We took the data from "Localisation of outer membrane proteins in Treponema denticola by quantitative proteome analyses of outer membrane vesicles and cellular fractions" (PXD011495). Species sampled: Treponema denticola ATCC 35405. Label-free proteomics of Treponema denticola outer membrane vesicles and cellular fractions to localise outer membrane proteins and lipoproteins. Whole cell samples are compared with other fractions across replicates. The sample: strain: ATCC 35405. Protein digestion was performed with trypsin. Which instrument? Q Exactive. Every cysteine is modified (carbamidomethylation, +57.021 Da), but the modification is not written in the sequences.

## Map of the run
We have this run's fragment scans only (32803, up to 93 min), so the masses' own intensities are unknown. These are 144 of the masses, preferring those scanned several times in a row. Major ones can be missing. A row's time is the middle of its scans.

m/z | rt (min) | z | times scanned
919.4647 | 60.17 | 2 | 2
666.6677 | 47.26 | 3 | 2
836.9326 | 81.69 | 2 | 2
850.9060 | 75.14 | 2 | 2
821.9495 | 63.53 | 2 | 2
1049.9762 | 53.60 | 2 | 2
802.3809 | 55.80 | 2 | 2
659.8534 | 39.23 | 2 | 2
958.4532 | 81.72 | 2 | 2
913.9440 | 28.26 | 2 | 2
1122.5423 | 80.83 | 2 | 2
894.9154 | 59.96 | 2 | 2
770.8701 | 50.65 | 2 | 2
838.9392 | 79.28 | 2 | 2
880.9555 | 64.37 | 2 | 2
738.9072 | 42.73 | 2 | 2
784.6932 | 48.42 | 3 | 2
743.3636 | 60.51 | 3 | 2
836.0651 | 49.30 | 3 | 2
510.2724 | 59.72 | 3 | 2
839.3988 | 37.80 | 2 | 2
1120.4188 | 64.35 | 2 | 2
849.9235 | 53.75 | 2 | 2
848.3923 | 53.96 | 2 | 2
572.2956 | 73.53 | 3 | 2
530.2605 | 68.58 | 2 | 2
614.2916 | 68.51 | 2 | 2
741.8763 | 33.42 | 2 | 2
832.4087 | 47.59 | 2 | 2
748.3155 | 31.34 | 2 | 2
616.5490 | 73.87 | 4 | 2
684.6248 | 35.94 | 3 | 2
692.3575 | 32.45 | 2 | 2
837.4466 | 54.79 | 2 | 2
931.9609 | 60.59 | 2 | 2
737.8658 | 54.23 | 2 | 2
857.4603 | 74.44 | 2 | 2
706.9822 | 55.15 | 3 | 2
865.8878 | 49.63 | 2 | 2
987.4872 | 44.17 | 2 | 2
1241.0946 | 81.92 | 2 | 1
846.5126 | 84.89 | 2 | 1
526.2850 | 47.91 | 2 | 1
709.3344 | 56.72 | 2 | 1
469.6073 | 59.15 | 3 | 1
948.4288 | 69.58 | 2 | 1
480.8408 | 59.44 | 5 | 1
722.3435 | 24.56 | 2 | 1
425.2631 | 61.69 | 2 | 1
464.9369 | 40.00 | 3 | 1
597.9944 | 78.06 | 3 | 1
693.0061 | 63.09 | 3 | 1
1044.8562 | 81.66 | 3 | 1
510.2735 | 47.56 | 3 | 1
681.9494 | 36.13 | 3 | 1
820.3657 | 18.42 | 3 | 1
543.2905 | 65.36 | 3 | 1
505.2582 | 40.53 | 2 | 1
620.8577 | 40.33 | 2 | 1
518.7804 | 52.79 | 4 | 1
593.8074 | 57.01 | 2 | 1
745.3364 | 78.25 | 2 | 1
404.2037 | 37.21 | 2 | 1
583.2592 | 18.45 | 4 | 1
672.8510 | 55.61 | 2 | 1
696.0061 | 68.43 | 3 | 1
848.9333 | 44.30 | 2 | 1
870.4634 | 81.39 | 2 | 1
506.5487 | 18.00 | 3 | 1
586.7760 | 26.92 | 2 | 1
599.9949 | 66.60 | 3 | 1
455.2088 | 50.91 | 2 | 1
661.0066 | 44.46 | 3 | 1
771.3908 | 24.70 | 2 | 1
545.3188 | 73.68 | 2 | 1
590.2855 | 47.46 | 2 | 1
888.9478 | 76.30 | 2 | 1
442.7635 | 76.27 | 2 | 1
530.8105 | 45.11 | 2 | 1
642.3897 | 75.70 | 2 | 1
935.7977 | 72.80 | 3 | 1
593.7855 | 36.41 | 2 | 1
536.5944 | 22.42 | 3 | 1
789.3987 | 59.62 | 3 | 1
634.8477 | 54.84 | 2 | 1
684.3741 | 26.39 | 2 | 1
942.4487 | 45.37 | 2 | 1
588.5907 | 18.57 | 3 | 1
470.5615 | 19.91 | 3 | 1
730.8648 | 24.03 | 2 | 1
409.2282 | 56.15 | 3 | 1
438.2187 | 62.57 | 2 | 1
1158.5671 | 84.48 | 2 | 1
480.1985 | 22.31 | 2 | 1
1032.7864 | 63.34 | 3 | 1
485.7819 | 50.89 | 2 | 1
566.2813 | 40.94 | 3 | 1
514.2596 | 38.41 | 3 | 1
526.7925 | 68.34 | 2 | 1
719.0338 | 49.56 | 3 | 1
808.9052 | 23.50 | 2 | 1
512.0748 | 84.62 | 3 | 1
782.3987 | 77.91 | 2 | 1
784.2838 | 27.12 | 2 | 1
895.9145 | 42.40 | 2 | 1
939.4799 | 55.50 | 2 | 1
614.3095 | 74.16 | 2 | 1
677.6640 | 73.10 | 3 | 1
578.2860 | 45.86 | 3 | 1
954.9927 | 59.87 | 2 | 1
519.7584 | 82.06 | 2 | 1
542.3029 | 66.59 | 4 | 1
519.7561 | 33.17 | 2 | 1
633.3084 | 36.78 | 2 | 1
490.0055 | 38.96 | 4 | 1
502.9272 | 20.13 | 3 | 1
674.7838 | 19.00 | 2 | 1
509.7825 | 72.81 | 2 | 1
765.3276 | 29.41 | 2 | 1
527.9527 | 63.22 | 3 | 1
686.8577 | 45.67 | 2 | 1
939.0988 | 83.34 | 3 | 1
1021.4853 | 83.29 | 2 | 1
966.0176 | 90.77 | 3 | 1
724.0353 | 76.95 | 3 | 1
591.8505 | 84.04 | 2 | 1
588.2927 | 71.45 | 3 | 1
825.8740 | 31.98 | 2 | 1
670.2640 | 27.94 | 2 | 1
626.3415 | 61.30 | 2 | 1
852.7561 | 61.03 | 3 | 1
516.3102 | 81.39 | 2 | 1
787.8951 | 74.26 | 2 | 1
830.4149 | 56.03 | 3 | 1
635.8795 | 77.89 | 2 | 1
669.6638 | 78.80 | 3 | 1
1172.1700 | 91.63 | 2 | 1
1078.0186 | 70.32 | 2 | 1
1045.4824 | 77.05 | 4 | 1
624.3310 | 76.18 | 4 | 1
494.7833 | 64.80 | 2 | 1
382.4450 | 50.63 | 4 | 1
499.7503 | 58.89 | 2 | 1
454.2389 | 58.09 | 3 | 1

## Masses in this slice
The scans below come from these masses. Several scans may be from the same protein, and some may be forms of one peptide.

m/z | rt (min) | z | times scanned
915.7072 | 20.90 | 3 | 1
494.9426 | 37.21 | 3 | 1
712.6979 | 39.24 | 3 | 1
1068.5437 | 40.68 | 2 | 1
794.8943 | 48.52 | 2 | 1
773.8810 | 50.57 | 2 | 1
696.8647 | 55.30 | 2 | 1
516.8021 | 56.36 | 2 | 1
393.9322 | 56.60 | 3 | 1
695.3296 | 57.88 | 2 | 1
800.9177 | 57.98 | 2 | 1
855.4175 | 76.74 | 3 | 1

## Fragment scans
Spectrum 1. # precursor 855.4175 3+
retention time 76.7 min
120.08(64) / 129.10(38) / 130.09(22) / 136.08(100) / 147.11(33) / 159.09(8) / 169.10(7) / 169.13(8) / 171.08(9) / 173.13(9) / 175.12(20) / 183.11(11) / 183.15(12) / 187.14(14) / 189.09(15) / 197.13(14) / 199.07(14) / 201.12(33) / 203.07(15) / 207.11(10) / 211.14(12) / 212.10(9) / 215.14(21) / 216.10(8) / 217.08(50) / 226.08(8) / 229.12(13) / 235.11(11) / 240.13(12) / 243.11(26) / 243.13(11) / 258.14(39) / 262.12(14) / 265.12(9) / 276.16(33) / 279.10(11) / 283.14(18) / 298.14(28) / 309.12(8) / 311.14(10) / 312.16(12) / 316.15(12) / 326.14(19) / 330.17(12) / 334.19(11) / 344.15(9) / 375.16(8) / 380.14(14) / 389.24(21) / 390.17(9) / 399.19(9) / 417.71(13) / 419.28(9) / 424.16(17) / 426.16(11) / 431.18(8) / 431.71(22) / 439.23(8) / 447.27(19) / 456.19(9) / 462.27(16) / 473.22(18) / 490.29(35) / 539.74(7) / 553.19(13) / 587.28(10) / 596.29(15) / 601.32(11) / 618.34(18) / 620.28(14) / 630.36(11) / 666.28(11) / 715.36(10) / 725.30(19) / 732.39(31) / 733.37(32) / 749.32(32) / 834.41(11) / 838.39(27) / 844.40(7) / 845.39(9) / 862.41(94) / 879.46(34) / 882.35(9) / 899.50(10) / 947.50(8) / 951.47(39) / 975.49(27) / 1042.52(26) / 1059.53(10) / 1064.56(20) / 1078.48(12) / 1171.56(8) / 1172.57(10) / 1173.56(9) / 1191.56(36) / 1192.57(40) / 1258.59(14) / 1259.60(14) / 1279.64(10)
Fragment matches:
120.08: Imm-F
129.10: y1-18
130.09: y1-17
136.08: Imm-Y
147.11: y1
169.13: internal PV-28
173.13: internal LS-28
183.11: internal LS-18
183.15: a2
187.14: internal IT-28
189.09: internal TD-28
197.13: internal PV
199.07: internal TD-18
201.12: internal LS
211.14: b2
215.14: internal IT
217.08: internal TD
229.12: internal DL
243.11: internal NQ
243.13: internal EI
258.14: y2-18
262.12: internal FN
276.16: y2
283.14: internal YF-28
298.14: internal DLS-18
311.14: internal YF
312.16: internal ITD-18
316.15: internal DLS
330.17: internal ITD
334.19: internal PVH
380.14: internal SEY
389.24: y3
419.28: a4
424.16: internal HGND
431.71: b8^2
447.27: b4
490.29: y4
587.28: b11-18^2
596.29: b11^2
620.28: internal PVHGND
732.39: y6
834.41: a8
844.40: b8-18
845.39: b8-17
862.41: b8
879.46: y7
947.50: a9
975.49: b9
1042.52: y8
1171.56: y9
1172.57: y9 isotope
1173.56: b11-18
1191.56: b11
1192.57: b11 isotope
1258.59: y10
1259.60: y10 isotope
Putative peptide: LPVHGNDEITDLSEYFNQTIEK picked at isotope +2
Chance of being right: 0.99
Source protein: Methyl-accepting chemotaxis protein (TDE_0619, Q73Q25)

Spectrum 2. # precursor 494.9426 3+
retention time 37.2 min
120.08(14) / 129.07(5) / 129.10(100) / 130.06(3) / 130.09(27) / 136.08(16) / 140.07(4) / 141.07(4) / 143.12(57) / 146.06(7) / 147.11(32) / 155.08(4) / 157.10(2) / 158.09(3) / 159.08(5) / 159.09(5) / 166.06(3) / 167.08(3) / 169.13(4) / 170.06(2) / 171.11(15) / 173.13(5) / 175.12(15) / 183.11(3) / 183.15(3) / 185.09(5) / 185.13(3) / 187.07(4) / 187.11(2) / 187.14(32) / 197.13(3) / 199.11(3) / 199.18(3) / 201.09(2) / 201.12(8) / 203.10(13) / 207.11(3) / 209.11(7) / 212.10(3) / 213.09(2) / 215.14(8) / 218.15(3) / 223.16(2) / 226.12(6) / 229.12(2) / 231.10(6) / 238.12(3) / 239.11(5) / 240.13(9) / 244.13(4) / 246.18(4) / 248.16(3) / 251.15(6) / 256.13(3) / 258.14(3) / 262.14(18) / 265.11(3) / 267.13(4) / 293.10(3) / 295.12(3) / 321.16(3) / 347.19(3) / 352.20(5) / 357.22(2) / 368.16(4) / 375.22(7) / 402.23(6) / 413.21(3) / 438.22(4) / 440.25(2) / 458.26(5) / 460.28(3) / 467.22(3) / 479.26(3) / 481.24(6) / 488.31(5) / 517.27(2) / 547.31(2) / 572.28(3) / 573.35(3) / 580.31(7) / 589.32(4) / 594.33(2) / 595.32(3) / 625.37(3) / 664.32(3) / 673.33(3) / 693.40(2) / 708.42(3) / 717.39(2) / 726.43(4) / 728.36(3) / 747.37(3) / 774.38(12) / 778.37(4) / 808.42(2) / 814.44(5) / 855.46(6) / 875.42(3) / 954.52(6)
Fragment matches:
129.10: y1-18
130.09: y1-17
143.12: a2
147.11: y1
171.11: b2
244.13: y2-18
262.14: y2
352.20: internal THL
357.22: y3-18
368.16: internal ETH
375.22: y3
458.26: internal VTEK
479.26: internal HLID
481.24: internal ETHL
488.31: y4
625.37: y5
855.46: y7
954.52: y8
Putative peptide: AVTEKVETHLIDK
Chance of being right: 0.99
Source protein: Methyl-accepting chemotaxis protein (TDE_0619, Q73Q25)

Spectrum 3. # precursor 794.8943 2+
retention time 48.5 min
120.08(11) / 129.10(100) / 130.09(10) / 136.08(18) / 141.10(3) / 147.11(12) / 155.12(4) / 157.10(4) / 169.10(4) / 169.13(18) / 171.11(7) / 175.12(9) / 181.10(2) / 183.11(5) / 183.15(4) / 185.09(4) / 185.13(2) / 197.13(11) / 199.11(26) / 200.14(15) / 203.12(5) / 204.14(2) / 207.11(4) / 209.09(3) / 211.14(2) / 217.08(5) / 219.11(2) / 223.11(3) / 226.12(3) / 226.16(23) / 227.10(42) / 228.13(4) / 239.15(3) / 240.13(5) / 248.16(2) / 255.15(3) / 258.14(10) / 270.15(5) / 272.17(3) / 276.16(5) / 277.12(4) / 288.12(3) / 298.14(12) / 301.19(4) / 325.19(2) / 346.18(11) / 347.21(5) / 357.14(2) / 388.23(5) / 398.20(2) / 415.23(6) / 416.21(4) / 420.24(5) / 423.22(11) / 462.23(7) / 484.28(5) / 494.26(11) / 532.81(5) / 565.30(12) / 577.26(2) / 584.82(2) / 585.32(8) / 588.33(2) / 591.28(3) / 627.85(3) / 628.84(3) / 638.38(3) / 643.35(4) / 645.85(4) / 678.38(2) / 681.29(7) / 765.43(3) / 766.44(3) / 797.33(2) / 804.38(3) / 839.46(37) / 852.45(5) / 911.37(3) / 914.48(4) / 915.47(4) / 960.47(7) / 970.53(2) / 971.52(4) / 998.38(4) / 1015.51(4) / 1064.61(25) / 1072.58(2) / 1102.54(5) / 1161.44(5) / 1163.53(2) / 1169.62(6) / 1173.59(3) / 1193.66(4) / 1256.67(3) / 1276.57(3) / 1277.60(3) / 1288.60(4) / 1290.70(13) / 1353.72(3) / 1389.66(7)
Fragment matches:
120.08: Imm-F
129.10: y1-18
130.09: y1-17
136.08: Imm-Y
147.11: y1
183.11: b2-17
200.14: b2
258.14: y2-18
276.16: y2
288.12: internal TDA
301.19: b3
398.20: b4-18
416.21: b4
423.22: y3
494.26: y4
565.30: y5
678.38: y6
852.45: y8
1015.51: y9
1102.54: y10
1173.59: y11
1288.60: y12
1389.66: y13
Putative peptide: AKTDASYSSIAAFEK
Chance of being right: 0.99
Source protein: Methyl-accepting chemotaxis protein (TDE_0619, Q73Q25)

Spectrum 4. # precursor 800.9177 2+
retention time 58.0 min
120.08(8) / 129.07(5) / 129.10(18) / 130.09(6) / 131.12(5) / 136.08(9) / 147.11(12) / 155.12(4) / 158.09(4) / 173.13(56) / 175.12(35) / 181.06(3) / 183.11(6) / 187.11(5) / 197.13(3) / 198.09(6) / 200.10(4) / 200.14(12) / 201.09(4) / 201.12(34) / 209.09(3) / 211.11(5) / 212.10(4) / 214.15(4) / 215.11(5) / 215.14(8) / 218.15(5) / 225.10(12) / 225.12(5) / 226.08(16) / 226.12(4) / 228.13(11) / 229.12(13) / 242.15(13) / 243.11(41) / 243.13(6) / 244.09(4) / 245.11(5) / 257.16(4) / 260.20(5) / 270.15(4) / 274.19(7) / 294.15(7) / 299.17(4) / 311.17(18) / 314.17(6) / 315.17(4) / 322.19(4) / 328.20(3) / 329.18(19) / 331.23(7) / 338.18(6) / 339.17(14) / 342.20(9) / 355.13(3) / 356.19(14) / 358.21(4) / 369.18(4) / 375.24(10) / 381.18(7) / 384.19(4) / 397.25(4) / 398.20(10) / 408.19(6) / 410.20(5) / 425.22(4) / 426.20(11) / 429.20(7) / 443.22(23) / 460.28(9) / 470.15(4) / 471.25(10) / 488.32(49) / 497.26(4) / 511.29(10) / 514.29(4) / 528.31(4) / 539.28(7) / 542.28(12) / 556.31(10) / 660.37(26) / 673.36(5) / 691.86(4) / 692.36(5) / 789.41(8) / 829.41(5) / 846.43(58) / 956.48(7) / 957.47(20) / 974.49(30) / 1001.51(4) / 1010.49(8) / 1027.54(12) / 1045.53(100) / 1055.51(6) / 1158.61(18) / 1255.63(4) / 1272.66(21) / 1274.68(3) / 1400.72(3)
Fragment matches:
158.09: y1-17
173.13: a2
175.12: y1
183.11: b2-18
197.13: internal LT-18
200.10: internal AQ
200.14: internal NI-28
201.12: b2
214.15: internal LQ-28
215.11: internal QN-28
215.14: internal LT
226.08: internal GEG-18
228.13: internal NI
229.12: internal DL
242.15: internal LQ
243.11: internal QN
244.09: internal GEG
257.16: y2-17
274.19: y2
299.17: internal NIA
311.17: b3-18
329.18: b3
356.19: internal LQN
358.21: y3-17
375.24: y3
425.22: b4-18
426.20: b4-17
443.22: b4
488.32: y4
528.31: a5
539.28: b5-17
556.31: b5
660.37: y6
691.86: y13-18^2
692.36: y13-18^2 isotope
789.41: y7
829.41: y8-17
846.43: y8
956.48: y9-18
957.47: y9-17
974.49: y9
1045.53: y10
1158.61: y11
1255.63: y12-17
1272.66: y12
1400.72: y13
Putative peptide: SLQNIAQGEGDLTVR
Chance of being right: 0.99
Source protein: Methyl-accepting chemotaxis protein (TDE_0619, Q73Q25)

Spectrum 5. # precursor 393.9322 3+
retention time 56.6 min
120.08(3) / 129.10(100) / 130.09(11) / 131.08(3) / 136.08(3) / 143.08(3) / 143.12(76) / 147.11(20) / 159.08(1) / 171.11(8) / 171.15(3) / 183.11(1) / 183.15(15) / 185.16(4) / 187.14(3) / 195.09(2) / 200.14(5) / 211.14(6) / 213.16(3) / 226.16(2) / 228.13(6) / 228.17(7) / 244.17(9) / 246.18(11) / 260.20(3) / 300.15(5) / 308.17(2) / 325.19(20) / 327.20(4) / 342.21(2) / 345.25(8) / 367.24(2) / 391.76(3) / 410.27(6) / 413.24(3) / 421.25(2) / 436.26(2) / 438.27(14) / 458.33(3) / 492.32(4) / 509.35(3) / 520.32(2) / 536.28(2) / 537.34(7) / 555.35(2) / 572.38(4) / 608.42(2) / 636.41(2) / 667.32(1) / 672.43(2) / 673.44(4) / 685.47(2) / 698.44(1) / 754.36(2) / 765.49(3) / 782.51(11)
Fragment matches:
129.10: y1-18
130.09: y1-17
143.12: a2
147.11: y1
171.11: b2
228.17: y2-18
246.18: y2
325.19: internal PIN
327.20: internal NIV
345.25: y3
391.76: y7^2
438.27: internal PINI
458.33: y4
537.34: internal PINIV
555.35: y5-17
572.38: y5
608.42: b6
636.41: internal PINIVV
685.47: y6
765.49: y7-17
782.51: y7
Putative peptide: GIVKPINIVVK
Chance of being right: 0.99
Source protein: Methyl-accepting chemotaxis protein (TDE_0619, Q73Q25)

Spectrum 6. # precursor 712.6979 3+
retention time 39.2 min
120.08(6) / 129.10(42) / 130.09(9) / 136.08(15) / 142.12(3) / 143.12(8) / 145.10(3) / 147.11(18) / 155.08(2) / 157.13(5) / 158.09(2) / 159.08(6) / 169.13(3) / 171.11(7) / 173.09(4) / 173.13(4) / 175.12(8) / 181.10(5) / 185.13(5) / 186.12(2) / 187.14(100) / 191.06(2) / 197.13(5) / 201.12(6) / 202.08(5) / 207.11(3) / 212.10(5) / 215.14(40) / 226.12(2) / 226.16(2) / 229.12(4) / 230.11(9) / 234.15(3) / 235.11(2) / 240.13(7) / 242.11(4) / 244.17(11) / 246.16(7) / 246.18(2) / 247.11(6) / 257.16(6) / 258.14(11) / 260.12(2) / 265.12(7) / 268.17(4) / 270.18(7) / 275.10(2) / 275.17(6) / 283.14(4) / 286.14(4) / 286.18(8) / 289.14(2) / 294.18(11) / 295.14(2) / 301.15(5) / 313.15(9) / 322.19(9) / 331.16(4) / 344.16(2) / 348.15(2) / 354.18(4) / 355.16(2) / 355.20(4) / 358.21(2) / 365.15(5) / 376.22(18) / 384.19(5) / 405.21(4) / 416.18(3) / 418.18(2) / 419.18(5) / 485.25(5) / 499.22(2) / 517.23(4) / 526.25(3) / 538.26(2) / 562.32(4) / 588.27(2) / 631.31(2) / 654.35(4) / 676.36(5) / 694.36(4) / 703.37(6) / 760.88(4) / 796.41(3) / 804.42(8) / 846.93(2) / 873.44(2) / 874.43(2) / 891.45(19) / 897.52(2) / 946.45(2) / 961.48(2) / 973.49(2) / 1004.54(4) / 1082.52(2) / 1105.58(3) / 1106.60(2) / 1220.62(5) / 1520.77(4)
Fragment matches:
129.10: y1-18
130.09: y1-17
145.10: internal AT-28
147.11: y1
155.08: internal AT-18
157.13: internal LA-28
159.08: internal AS
173.09: internal AT
173.13: internal IS-28
185.13: internal LA
186.12: internal GK
187.14: a2
197.13: b2-18
201.12: internal IS
202.08: internal NS
212.10: internal TQ-18
215.14: b2
230.11: internal TQ
242.11: internal SAT-18
257.16: y2-18
258.14: y2-17
260.12: internal SAT
268.17: b3-18
275.17: y2
286.18: b3
301.15: internal DGK
331.16: internal ASAT
355.20: b4-18
358.21: y3-18
376.22: y3
416.18: internal DGKD
562.32: y5
676.36: y6
694.36: y14-18^2
703.37: y14^2
760.88: y15^2
796.41: y16^2
804.42: y8
846.93: y17^2
873.44: y9-18
874.43: y9-17
891.45: y9
961.48: y20^2
1004.54: y10
1105.58: y11
1220.62: y12
1520.77: y15
Putative peptide: TLASATADGKDTISGANSVTQK
Chance of being right: 0.99
Source protein: Methyl-accepting chemotaxis protein (TDE_0619, Q73Q25)

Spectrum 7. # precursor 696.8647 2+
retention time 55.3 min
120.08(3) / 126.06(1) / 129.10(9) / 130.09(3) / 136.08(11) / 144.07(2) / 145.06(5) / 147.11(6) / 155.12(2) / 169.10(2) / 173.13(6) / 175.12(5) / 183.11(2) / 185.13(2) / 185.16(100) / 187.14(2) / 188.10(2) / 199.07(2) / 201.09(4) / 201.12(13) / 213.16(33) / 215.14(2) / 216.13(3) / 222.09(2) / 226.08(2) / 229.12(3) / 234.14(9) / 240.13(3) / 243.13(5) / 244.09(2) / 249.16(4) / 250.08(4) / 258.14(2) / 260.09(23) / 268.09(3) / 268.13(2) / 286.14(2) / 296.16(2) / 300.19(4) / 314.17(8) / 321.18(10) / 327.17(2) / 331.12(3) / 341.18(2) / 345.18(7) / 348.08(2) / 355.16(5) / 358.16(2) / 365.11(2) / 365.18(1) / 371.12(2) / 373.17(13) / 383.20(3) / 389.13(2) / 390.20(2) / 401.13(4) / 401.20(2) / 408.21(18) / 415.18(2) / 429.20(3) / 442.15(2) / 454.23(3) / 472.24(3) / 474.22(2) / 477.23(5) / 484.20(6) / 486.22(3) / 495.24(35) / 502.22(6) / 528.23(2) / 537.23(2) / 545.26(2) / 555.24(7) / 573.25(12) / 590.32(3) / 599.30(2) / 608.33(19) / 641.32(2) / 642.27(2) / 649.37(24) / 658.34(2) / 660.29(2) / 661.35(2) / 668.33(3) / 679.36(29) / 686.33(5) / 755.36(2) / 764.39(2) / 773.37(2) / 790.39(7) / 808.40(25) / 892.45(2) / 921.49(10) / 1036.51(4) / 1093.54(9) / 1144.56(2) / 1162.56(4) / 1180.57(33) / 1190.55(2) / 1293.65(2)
Fragment matches:
129.10: y1-18
130.09: y1-17
145.06: internal SG
147.11: y1
173.13: internal LS-28
183.11: internal LS-18
185.13: internal AL
185.16: a2
201.09: internal EA
201.12: internal LS
213.16: b2
215.14: internal IE-28
216.13: y2-18
229.12: internal DI
234.14: y2
240.13: internal LSG-18
243.13: internal IE
258.14: internal LSG
260.09: internal SGD
286.14: internal GDI
296.16: internal IEA-18
300.19: b3
314.17: internal IEA
321.18: y3
358.16: internal DIE
373.17: internal LSGD
390.20: y4-18
401.20: internal EALS
408.21: y4
415.18: internal GDIE
429.20: internal DIEA
454.23: b5-18
472.24: b5
477.23: y5-18
495.24: y5
590.32: y6-18
608.33: y6
661.35: y7-18
679.36: y7
790.39: y8-18
808.40: y8
921.49: y9
1036.51: y10
1093.54: y11
1162.56: y12-18
1180.57: y12
1293.65: y13
Putative peptide: VLSGDIEALSSSSK
Chance of being right: 0.99
Source protein: Methyl-accepting chemotaxis protein (TDE_0619, Q73Q25)

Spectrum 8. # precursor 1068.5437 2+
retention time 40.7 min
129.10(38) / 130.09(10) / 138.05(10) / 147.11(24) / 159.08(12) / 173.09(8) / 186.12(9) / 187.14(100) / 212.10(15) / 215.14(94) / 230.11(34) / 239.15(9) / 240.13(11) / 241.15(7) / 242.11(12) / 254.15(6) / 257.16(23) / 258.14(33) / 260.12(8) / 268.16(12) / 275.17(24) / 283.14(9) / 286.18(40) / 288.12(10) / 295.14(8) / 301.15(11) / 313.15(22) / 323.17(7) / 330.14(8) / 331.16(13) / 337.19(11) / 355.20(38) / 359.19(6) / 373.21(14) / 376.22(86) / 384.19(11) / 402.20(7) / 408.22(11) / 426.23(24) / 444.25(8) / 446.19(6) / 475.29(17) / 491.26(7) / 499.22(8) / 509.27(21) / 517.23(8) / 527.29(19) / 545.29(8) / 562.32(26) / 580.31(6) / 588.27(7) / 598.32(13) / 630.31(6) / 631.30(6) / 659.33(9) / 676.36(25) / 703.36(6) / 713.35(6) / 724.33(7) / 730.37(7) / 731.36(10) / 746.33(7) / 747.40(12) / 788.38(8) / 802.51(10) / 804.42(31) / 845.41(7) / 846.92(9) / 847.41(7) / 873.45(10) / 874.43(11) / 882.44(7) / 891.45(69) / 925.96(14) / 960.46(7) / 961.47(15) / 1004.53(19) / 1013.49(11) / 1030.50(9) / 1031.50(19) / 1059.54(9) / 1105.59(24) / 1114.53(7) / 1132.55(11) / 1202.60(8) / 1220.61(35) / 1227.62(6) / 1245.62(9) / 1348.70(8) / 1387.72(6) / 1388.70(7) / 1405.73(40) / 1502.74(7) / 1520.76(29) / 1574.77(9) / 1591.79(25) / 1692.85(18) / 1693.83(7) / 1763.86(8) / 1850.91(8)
Same neutral mass as scan 6, in a different charge state. Shared peaks include that scan's y9, y10, y11, y12, y14^2, y15, y17^2 and y20^2.
Fragment matches:
129.10: y1-18
130.09: y1-17
147.11: y1
159.08: internal AS
173.09: internal AT
186.12: internal GK
187.14: a2
212.10: internal TQ-18
215.14: b2
230.11: internal TQ
242.11: internal SAT-18
257.16: y2-18
258.14: y2-17
260.12: internal SAT
268.16: b3-18
275.17: y2
286.18: b3
288.12: internal TAD
301.15: internal DGK
330.14: internal SGAN
331.16: internal ASAT
355.20: b4-18
359.19: y3-17
373.21: b4
376.22: y3
402.20: internal GKDT
426.23: b5-18
444.25: b5
475.29: y4
527.29: b6-18
545.29: b6
562.32: y5
598.32: b7-18
676.36: y6
703.36: y14^2
713.35: b8-18
730.37: y7-17
731.36: b8
747.40: y7
788.38: b9
804.42: y8
846.92: y17^2
873.45: y9-18
874.43: y9-17
882.44: y18^2
891.45: y9
925.96: y19^2
961.47: y20^2
1004.53: y10
1013.49: b11-18
1031.50: b11
1059.54: prec-18^2
1105.59: y11
1114.53: b12-18
1132.55: b12
1202.60: y12-18
1220.61: y12
1227.62: b13-18
1245.62: b13
1348.70: y13
1387.72: y14-18
1388.70: y14-17
1405.73: y14
1502.74: y15-18
1520.76: y15
1574.77: b17
1591.79: y16
1692.85: y17
1850.91: y19
Putative peptide: TLASATADGKDTISGANSVTQK
Chance of being right: 0.99
Source protein: Methyl-accepting chemotaxis protein (TDE_0619, Q73Q25)

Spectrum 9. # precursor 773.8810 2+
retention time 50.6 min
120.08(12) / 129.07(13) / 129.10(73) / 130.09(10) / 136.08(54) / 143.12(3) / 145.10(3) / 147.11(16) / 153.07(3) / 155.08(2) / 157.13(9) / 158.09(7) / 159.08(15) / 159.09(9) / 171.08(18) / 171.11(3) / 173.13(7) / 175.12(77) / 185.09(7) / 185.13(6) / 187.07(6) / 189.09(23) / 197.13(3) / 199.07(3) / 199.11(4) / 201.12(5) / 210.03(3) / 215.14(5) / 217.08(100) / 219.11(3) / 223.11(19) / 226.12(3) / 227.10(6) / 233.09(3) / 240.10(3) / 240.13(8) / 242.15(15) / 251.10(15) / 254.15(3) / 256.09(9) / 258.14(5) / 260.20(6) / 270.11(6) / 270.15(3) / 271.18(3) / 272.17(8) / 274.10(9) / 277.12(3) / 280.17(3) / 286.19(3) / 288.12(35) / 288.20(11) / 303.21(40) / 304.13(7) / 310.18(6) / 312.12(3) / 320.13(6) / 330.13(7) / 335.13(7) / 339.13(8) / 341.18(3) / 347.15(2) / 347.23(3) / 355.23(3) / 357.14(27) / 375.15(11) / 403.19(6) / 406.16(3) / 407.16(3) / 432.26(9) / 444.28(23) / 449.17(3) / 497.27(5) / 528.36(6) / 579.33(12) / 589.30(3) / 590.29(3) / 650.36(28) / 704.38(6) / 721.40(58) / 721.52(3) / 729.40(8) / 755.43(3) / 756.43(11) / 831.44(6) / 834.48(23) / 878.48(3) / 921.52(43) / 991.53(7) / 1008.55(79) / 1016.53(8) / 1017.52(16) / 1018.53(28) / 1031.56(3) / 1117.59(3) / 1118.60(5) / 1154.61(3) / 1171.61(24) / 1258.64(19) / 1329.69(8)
Fragment matches:
120.08: Imm-F
136.08: Imm-Y
157.13: internal IA-28
158.09: y1-17
159.08: internal AS
173.13: internal SI-28
175.12: y1
185.13: internal IA
187.07: internal DA
189.09: a2
199.07: b2-18
201.12: internal SI
217.08: b2
219.11: internal AF
223.11: internal SY-28
233.09: internal SY-18
240.13: internal EK-18
251.10: internal SY
256.09: internal DAS-18
258.14: internal EK
270.11: b3-18
274.10: internal DAS
277.12: internal FE
286.19: y2-17
288.12: b3
303.21: y2
347.15: a4
357.14: b4-18
375.15: b4
432.26: y3
579.33: y4
650.36: y5
704.38: y6-17
721.40: y6
834.48: y7
921.52: y8
1008.55: y9
1171.61: y10
1258.64: y11
Putative peptide: TDASYSSIAAFEKR picked at isotope +1
Chance of being right: 0.99
Source protein: Methyl-accepting chemotaxis protein (TDE_0619, Q73Q25)

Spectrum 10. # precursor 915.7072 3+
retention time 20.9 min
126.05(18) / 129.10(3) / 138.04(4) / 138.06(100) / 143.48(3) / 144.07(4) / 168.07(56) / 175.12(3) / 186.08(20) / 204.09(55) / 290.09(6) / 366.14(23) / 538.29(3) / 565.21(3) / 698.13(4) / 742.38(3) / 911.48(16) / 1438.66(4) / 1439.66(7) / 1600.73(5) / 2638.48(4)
Fragment matches: nothing assigned
Putative peptide: unknown

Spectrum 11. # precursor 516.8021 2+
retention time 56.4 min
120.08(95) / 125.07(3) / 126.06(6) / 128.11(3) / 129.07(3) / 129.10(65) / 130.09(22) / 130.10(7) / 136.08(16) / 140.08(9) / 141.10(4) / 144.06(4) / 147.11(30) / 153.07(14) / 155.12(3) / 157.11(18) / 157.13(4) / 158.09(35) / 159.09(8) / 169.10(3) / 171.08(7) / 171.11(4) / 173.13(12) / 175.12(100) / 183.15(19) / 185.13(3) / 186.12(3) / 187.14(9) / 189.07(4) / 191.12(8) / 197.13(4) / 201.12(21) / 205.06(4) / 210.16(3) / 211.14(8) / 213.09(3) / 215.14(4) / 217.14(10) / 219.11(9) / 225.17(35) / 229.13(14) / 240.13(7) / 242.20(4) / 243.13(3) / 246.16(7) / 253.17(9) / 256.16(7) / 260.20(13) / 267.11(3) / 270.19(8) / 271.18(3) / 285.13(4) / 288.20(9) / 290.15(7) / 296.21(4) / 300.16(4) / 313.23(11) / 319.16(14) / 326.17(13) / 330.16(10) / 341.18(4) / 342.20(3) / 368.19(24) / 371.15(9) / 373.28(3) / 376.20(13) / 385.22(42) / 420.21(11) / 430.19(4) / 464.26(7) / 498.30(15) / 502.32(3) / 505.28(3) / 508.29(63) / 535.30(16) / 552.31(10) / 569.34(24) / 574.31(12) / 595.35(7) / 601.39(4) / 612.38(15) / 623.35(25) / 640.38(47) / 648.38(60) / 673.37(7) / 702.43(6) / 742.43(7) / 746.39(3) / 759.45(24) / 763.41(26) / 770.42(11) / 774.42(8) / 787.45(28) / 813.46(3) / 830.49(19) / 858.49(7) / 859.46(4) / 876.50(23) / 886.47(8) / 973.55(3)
Fragment matches:
120.08: Imm-F
157.11: y1-18
157.13: internal IA-28
158.09: y1-17
175.12: y1
185.13: internal IA
191.12: internal AF-28
219.11: internal AF
229.13: y2-17
242.20: a2
246.16: y2
253.17: b2-17
256.16: internal IAA
270.19: b2
290.15: internal AAF
300.16: internal DIA
342.20: internal LDI
368.19: b3-17
376.20: y3-17
385.22: b3
464.26: y4
498.30: b4
508.29: prec-17^2
535.30: y5
552.31: b5-17
569.34: b5
612.38: a6
623.35: b6-17
640.38: b6
648.38: y6
746.39: y7-17
759.45: a7
763.41: y7
770.42: b7-17
787.45: b7
830.49: a8
858.49: b8
859.46: y8-17
876.50: y8
Putative peptide: RLDIAAFAR
Chance of being right: 0.99
Source protein: Methyl-accepting chemotaxis protein (TDE_0619, Q73Q25)

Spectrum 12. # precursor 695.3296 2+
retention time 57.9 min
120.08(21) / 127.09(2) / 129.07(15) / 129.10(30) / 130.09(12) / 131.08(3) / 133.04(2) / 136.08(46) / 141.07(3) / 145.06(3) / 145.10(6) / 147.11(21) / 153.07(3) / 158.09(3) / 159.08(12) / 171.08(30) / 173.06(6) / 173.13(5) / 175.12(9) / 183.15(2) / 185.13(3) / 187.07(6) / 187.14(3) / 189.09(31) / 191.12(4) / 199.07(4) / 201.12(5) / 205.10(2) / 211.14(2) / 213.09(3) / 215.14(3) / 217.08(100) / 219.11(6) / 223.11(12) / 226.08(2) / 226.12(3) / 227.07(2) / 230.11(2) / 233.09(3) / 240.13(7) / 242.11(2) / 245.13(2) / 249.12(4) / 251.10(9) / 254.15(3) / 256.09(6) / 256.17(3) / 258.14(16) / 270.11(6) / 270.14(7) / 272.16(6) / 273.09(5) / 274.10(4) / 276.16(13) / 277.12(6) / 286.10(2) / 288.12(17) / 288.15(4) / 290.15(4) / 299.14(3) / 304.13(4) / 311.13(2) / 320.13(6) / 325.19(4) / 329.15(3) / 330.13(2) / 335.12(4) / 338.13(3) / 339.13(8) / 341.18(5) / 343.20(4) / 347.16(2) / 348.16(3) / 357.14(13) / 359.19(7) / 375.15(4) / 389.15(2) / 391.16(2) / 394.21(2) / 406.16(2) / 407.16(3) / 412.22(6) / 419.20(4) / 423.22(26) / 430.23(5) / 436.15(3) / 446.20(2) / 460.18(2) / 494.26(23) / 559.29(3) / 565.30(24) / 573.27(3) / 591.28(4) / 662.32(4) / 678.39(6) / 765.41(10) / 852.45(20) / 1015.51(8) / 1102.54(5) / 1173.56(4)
Against scan 3, the neutral mass is about 199.13 Da lighter. The peaks in common include that scan's y1, y2, y3, y4, y5, y8, y9 and y10. Moved by the same mass: scan 3's b4 to 217.08 (b2 here).
Fragment matches:
120.08: Imm-F
129.10: y1-18
130.09: y1-17
131.08: internal AS-28
136.08: Imm-Y
141.07: internal AS-18
147.11: y1
159.08: internal AS
173.13: internal SI-28
185.13: internal IA
187.07: internal DA
189.09: a2
191.12: internal AF-28
199.07: b2-18
201.12: internal SI
217.08: b2
219.11: internal AF
223.11: internal SY-28
233.09: internal SY-18
249.12: internal FE-28
251.10: internal SY
254.15: internal SIA-18
256.09: internal DAS-18
256.17: internal IAA
258.14: y2-18
270.11: b3-18
270.14: internal SSI-18
272.16: internal SIA
274.10: internal DAS
276.16: y2
277.12: internal FE
288.12: b3
288.15: internal SSI
290.15: internal AAF
320.13: internal SYS-18
338.13: internal SYS
343.20: internal SIAA
347.16: a4
348.16: internal AFE
357.14: b4-18
359.19: internal SSIA
375.15: b4
423.22: y3
494.26: y4
565.30: y5
765.41: y7
852.45: y8
1015.51: y9
1102.54: y10
Putative peptide: TDASYSSIAAFEK
Chance of being right: 0.99
Source protein: Methyl-accepting chemotaxis protein (TDE_0619, Q73Q25)

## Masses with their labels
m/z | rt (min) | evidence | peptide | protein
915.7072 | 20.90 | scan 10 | unlabelled | -
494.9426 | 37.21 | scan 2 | AVTEKVETHLIDK | Methyl-accepting chemotaxis protein (Q73Q25)
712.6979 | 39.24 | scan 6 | TLASATADGKDTISGANSVTQK | Methyl-accepting chemotaxis protein (Q73Q25)
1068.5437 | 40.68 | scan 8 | TLASATADGKDTISGANSVTQK | Methyl-accepting chemotaxis protein (Q73Q25)
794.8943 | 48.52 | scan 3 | AKTDASYSSIAAFEK | Methyl-accepting chemotaxis protein (Q73Q25)
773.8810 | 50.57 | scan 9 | TDASYSSIAAFEKR picked at isotope +1 | Methyl-accepting chemotaxis protein (Q73Q25)
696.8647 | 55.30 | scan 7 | VLSGDIEALSSSSK | Methyl-accepting chemotaxis protein (Q73Q25)
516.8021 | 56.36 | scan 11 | RLDIAAFAR | Methyl-accepting chemotaxis protein (Q73Q25)
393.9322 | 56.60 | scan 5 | GIVKPINIVVK | Methyl-accepting chemotaxis protein (Q73Q25)
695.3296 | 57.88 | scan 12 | TDASYSSIAAFEK | Methyl-accepting chemotaxis protein (Q73Q25)
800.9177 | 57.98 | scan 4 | SLQNIAQGEGDLTVR | Methyl-accepting chemotaxis protein (Q73Q25)
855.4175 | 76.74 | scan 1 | LPVHGNDEITDLSEYFNQTIEK picked at isotope +2 | Methyl-accepting chemotaxis protein (Q73Q25)

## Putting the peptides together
- Scans 1, 2, 3, 4, 5, 6, 7, 8, 9, 11 and 12: 10 peptides of Methyl-accepting chemotaxis protein (TDE_0619, Q73Q25). These scans cover residues 37-49, 221-236, 253-261, 310-357, 469-490 and 560-573 of its 696 residues.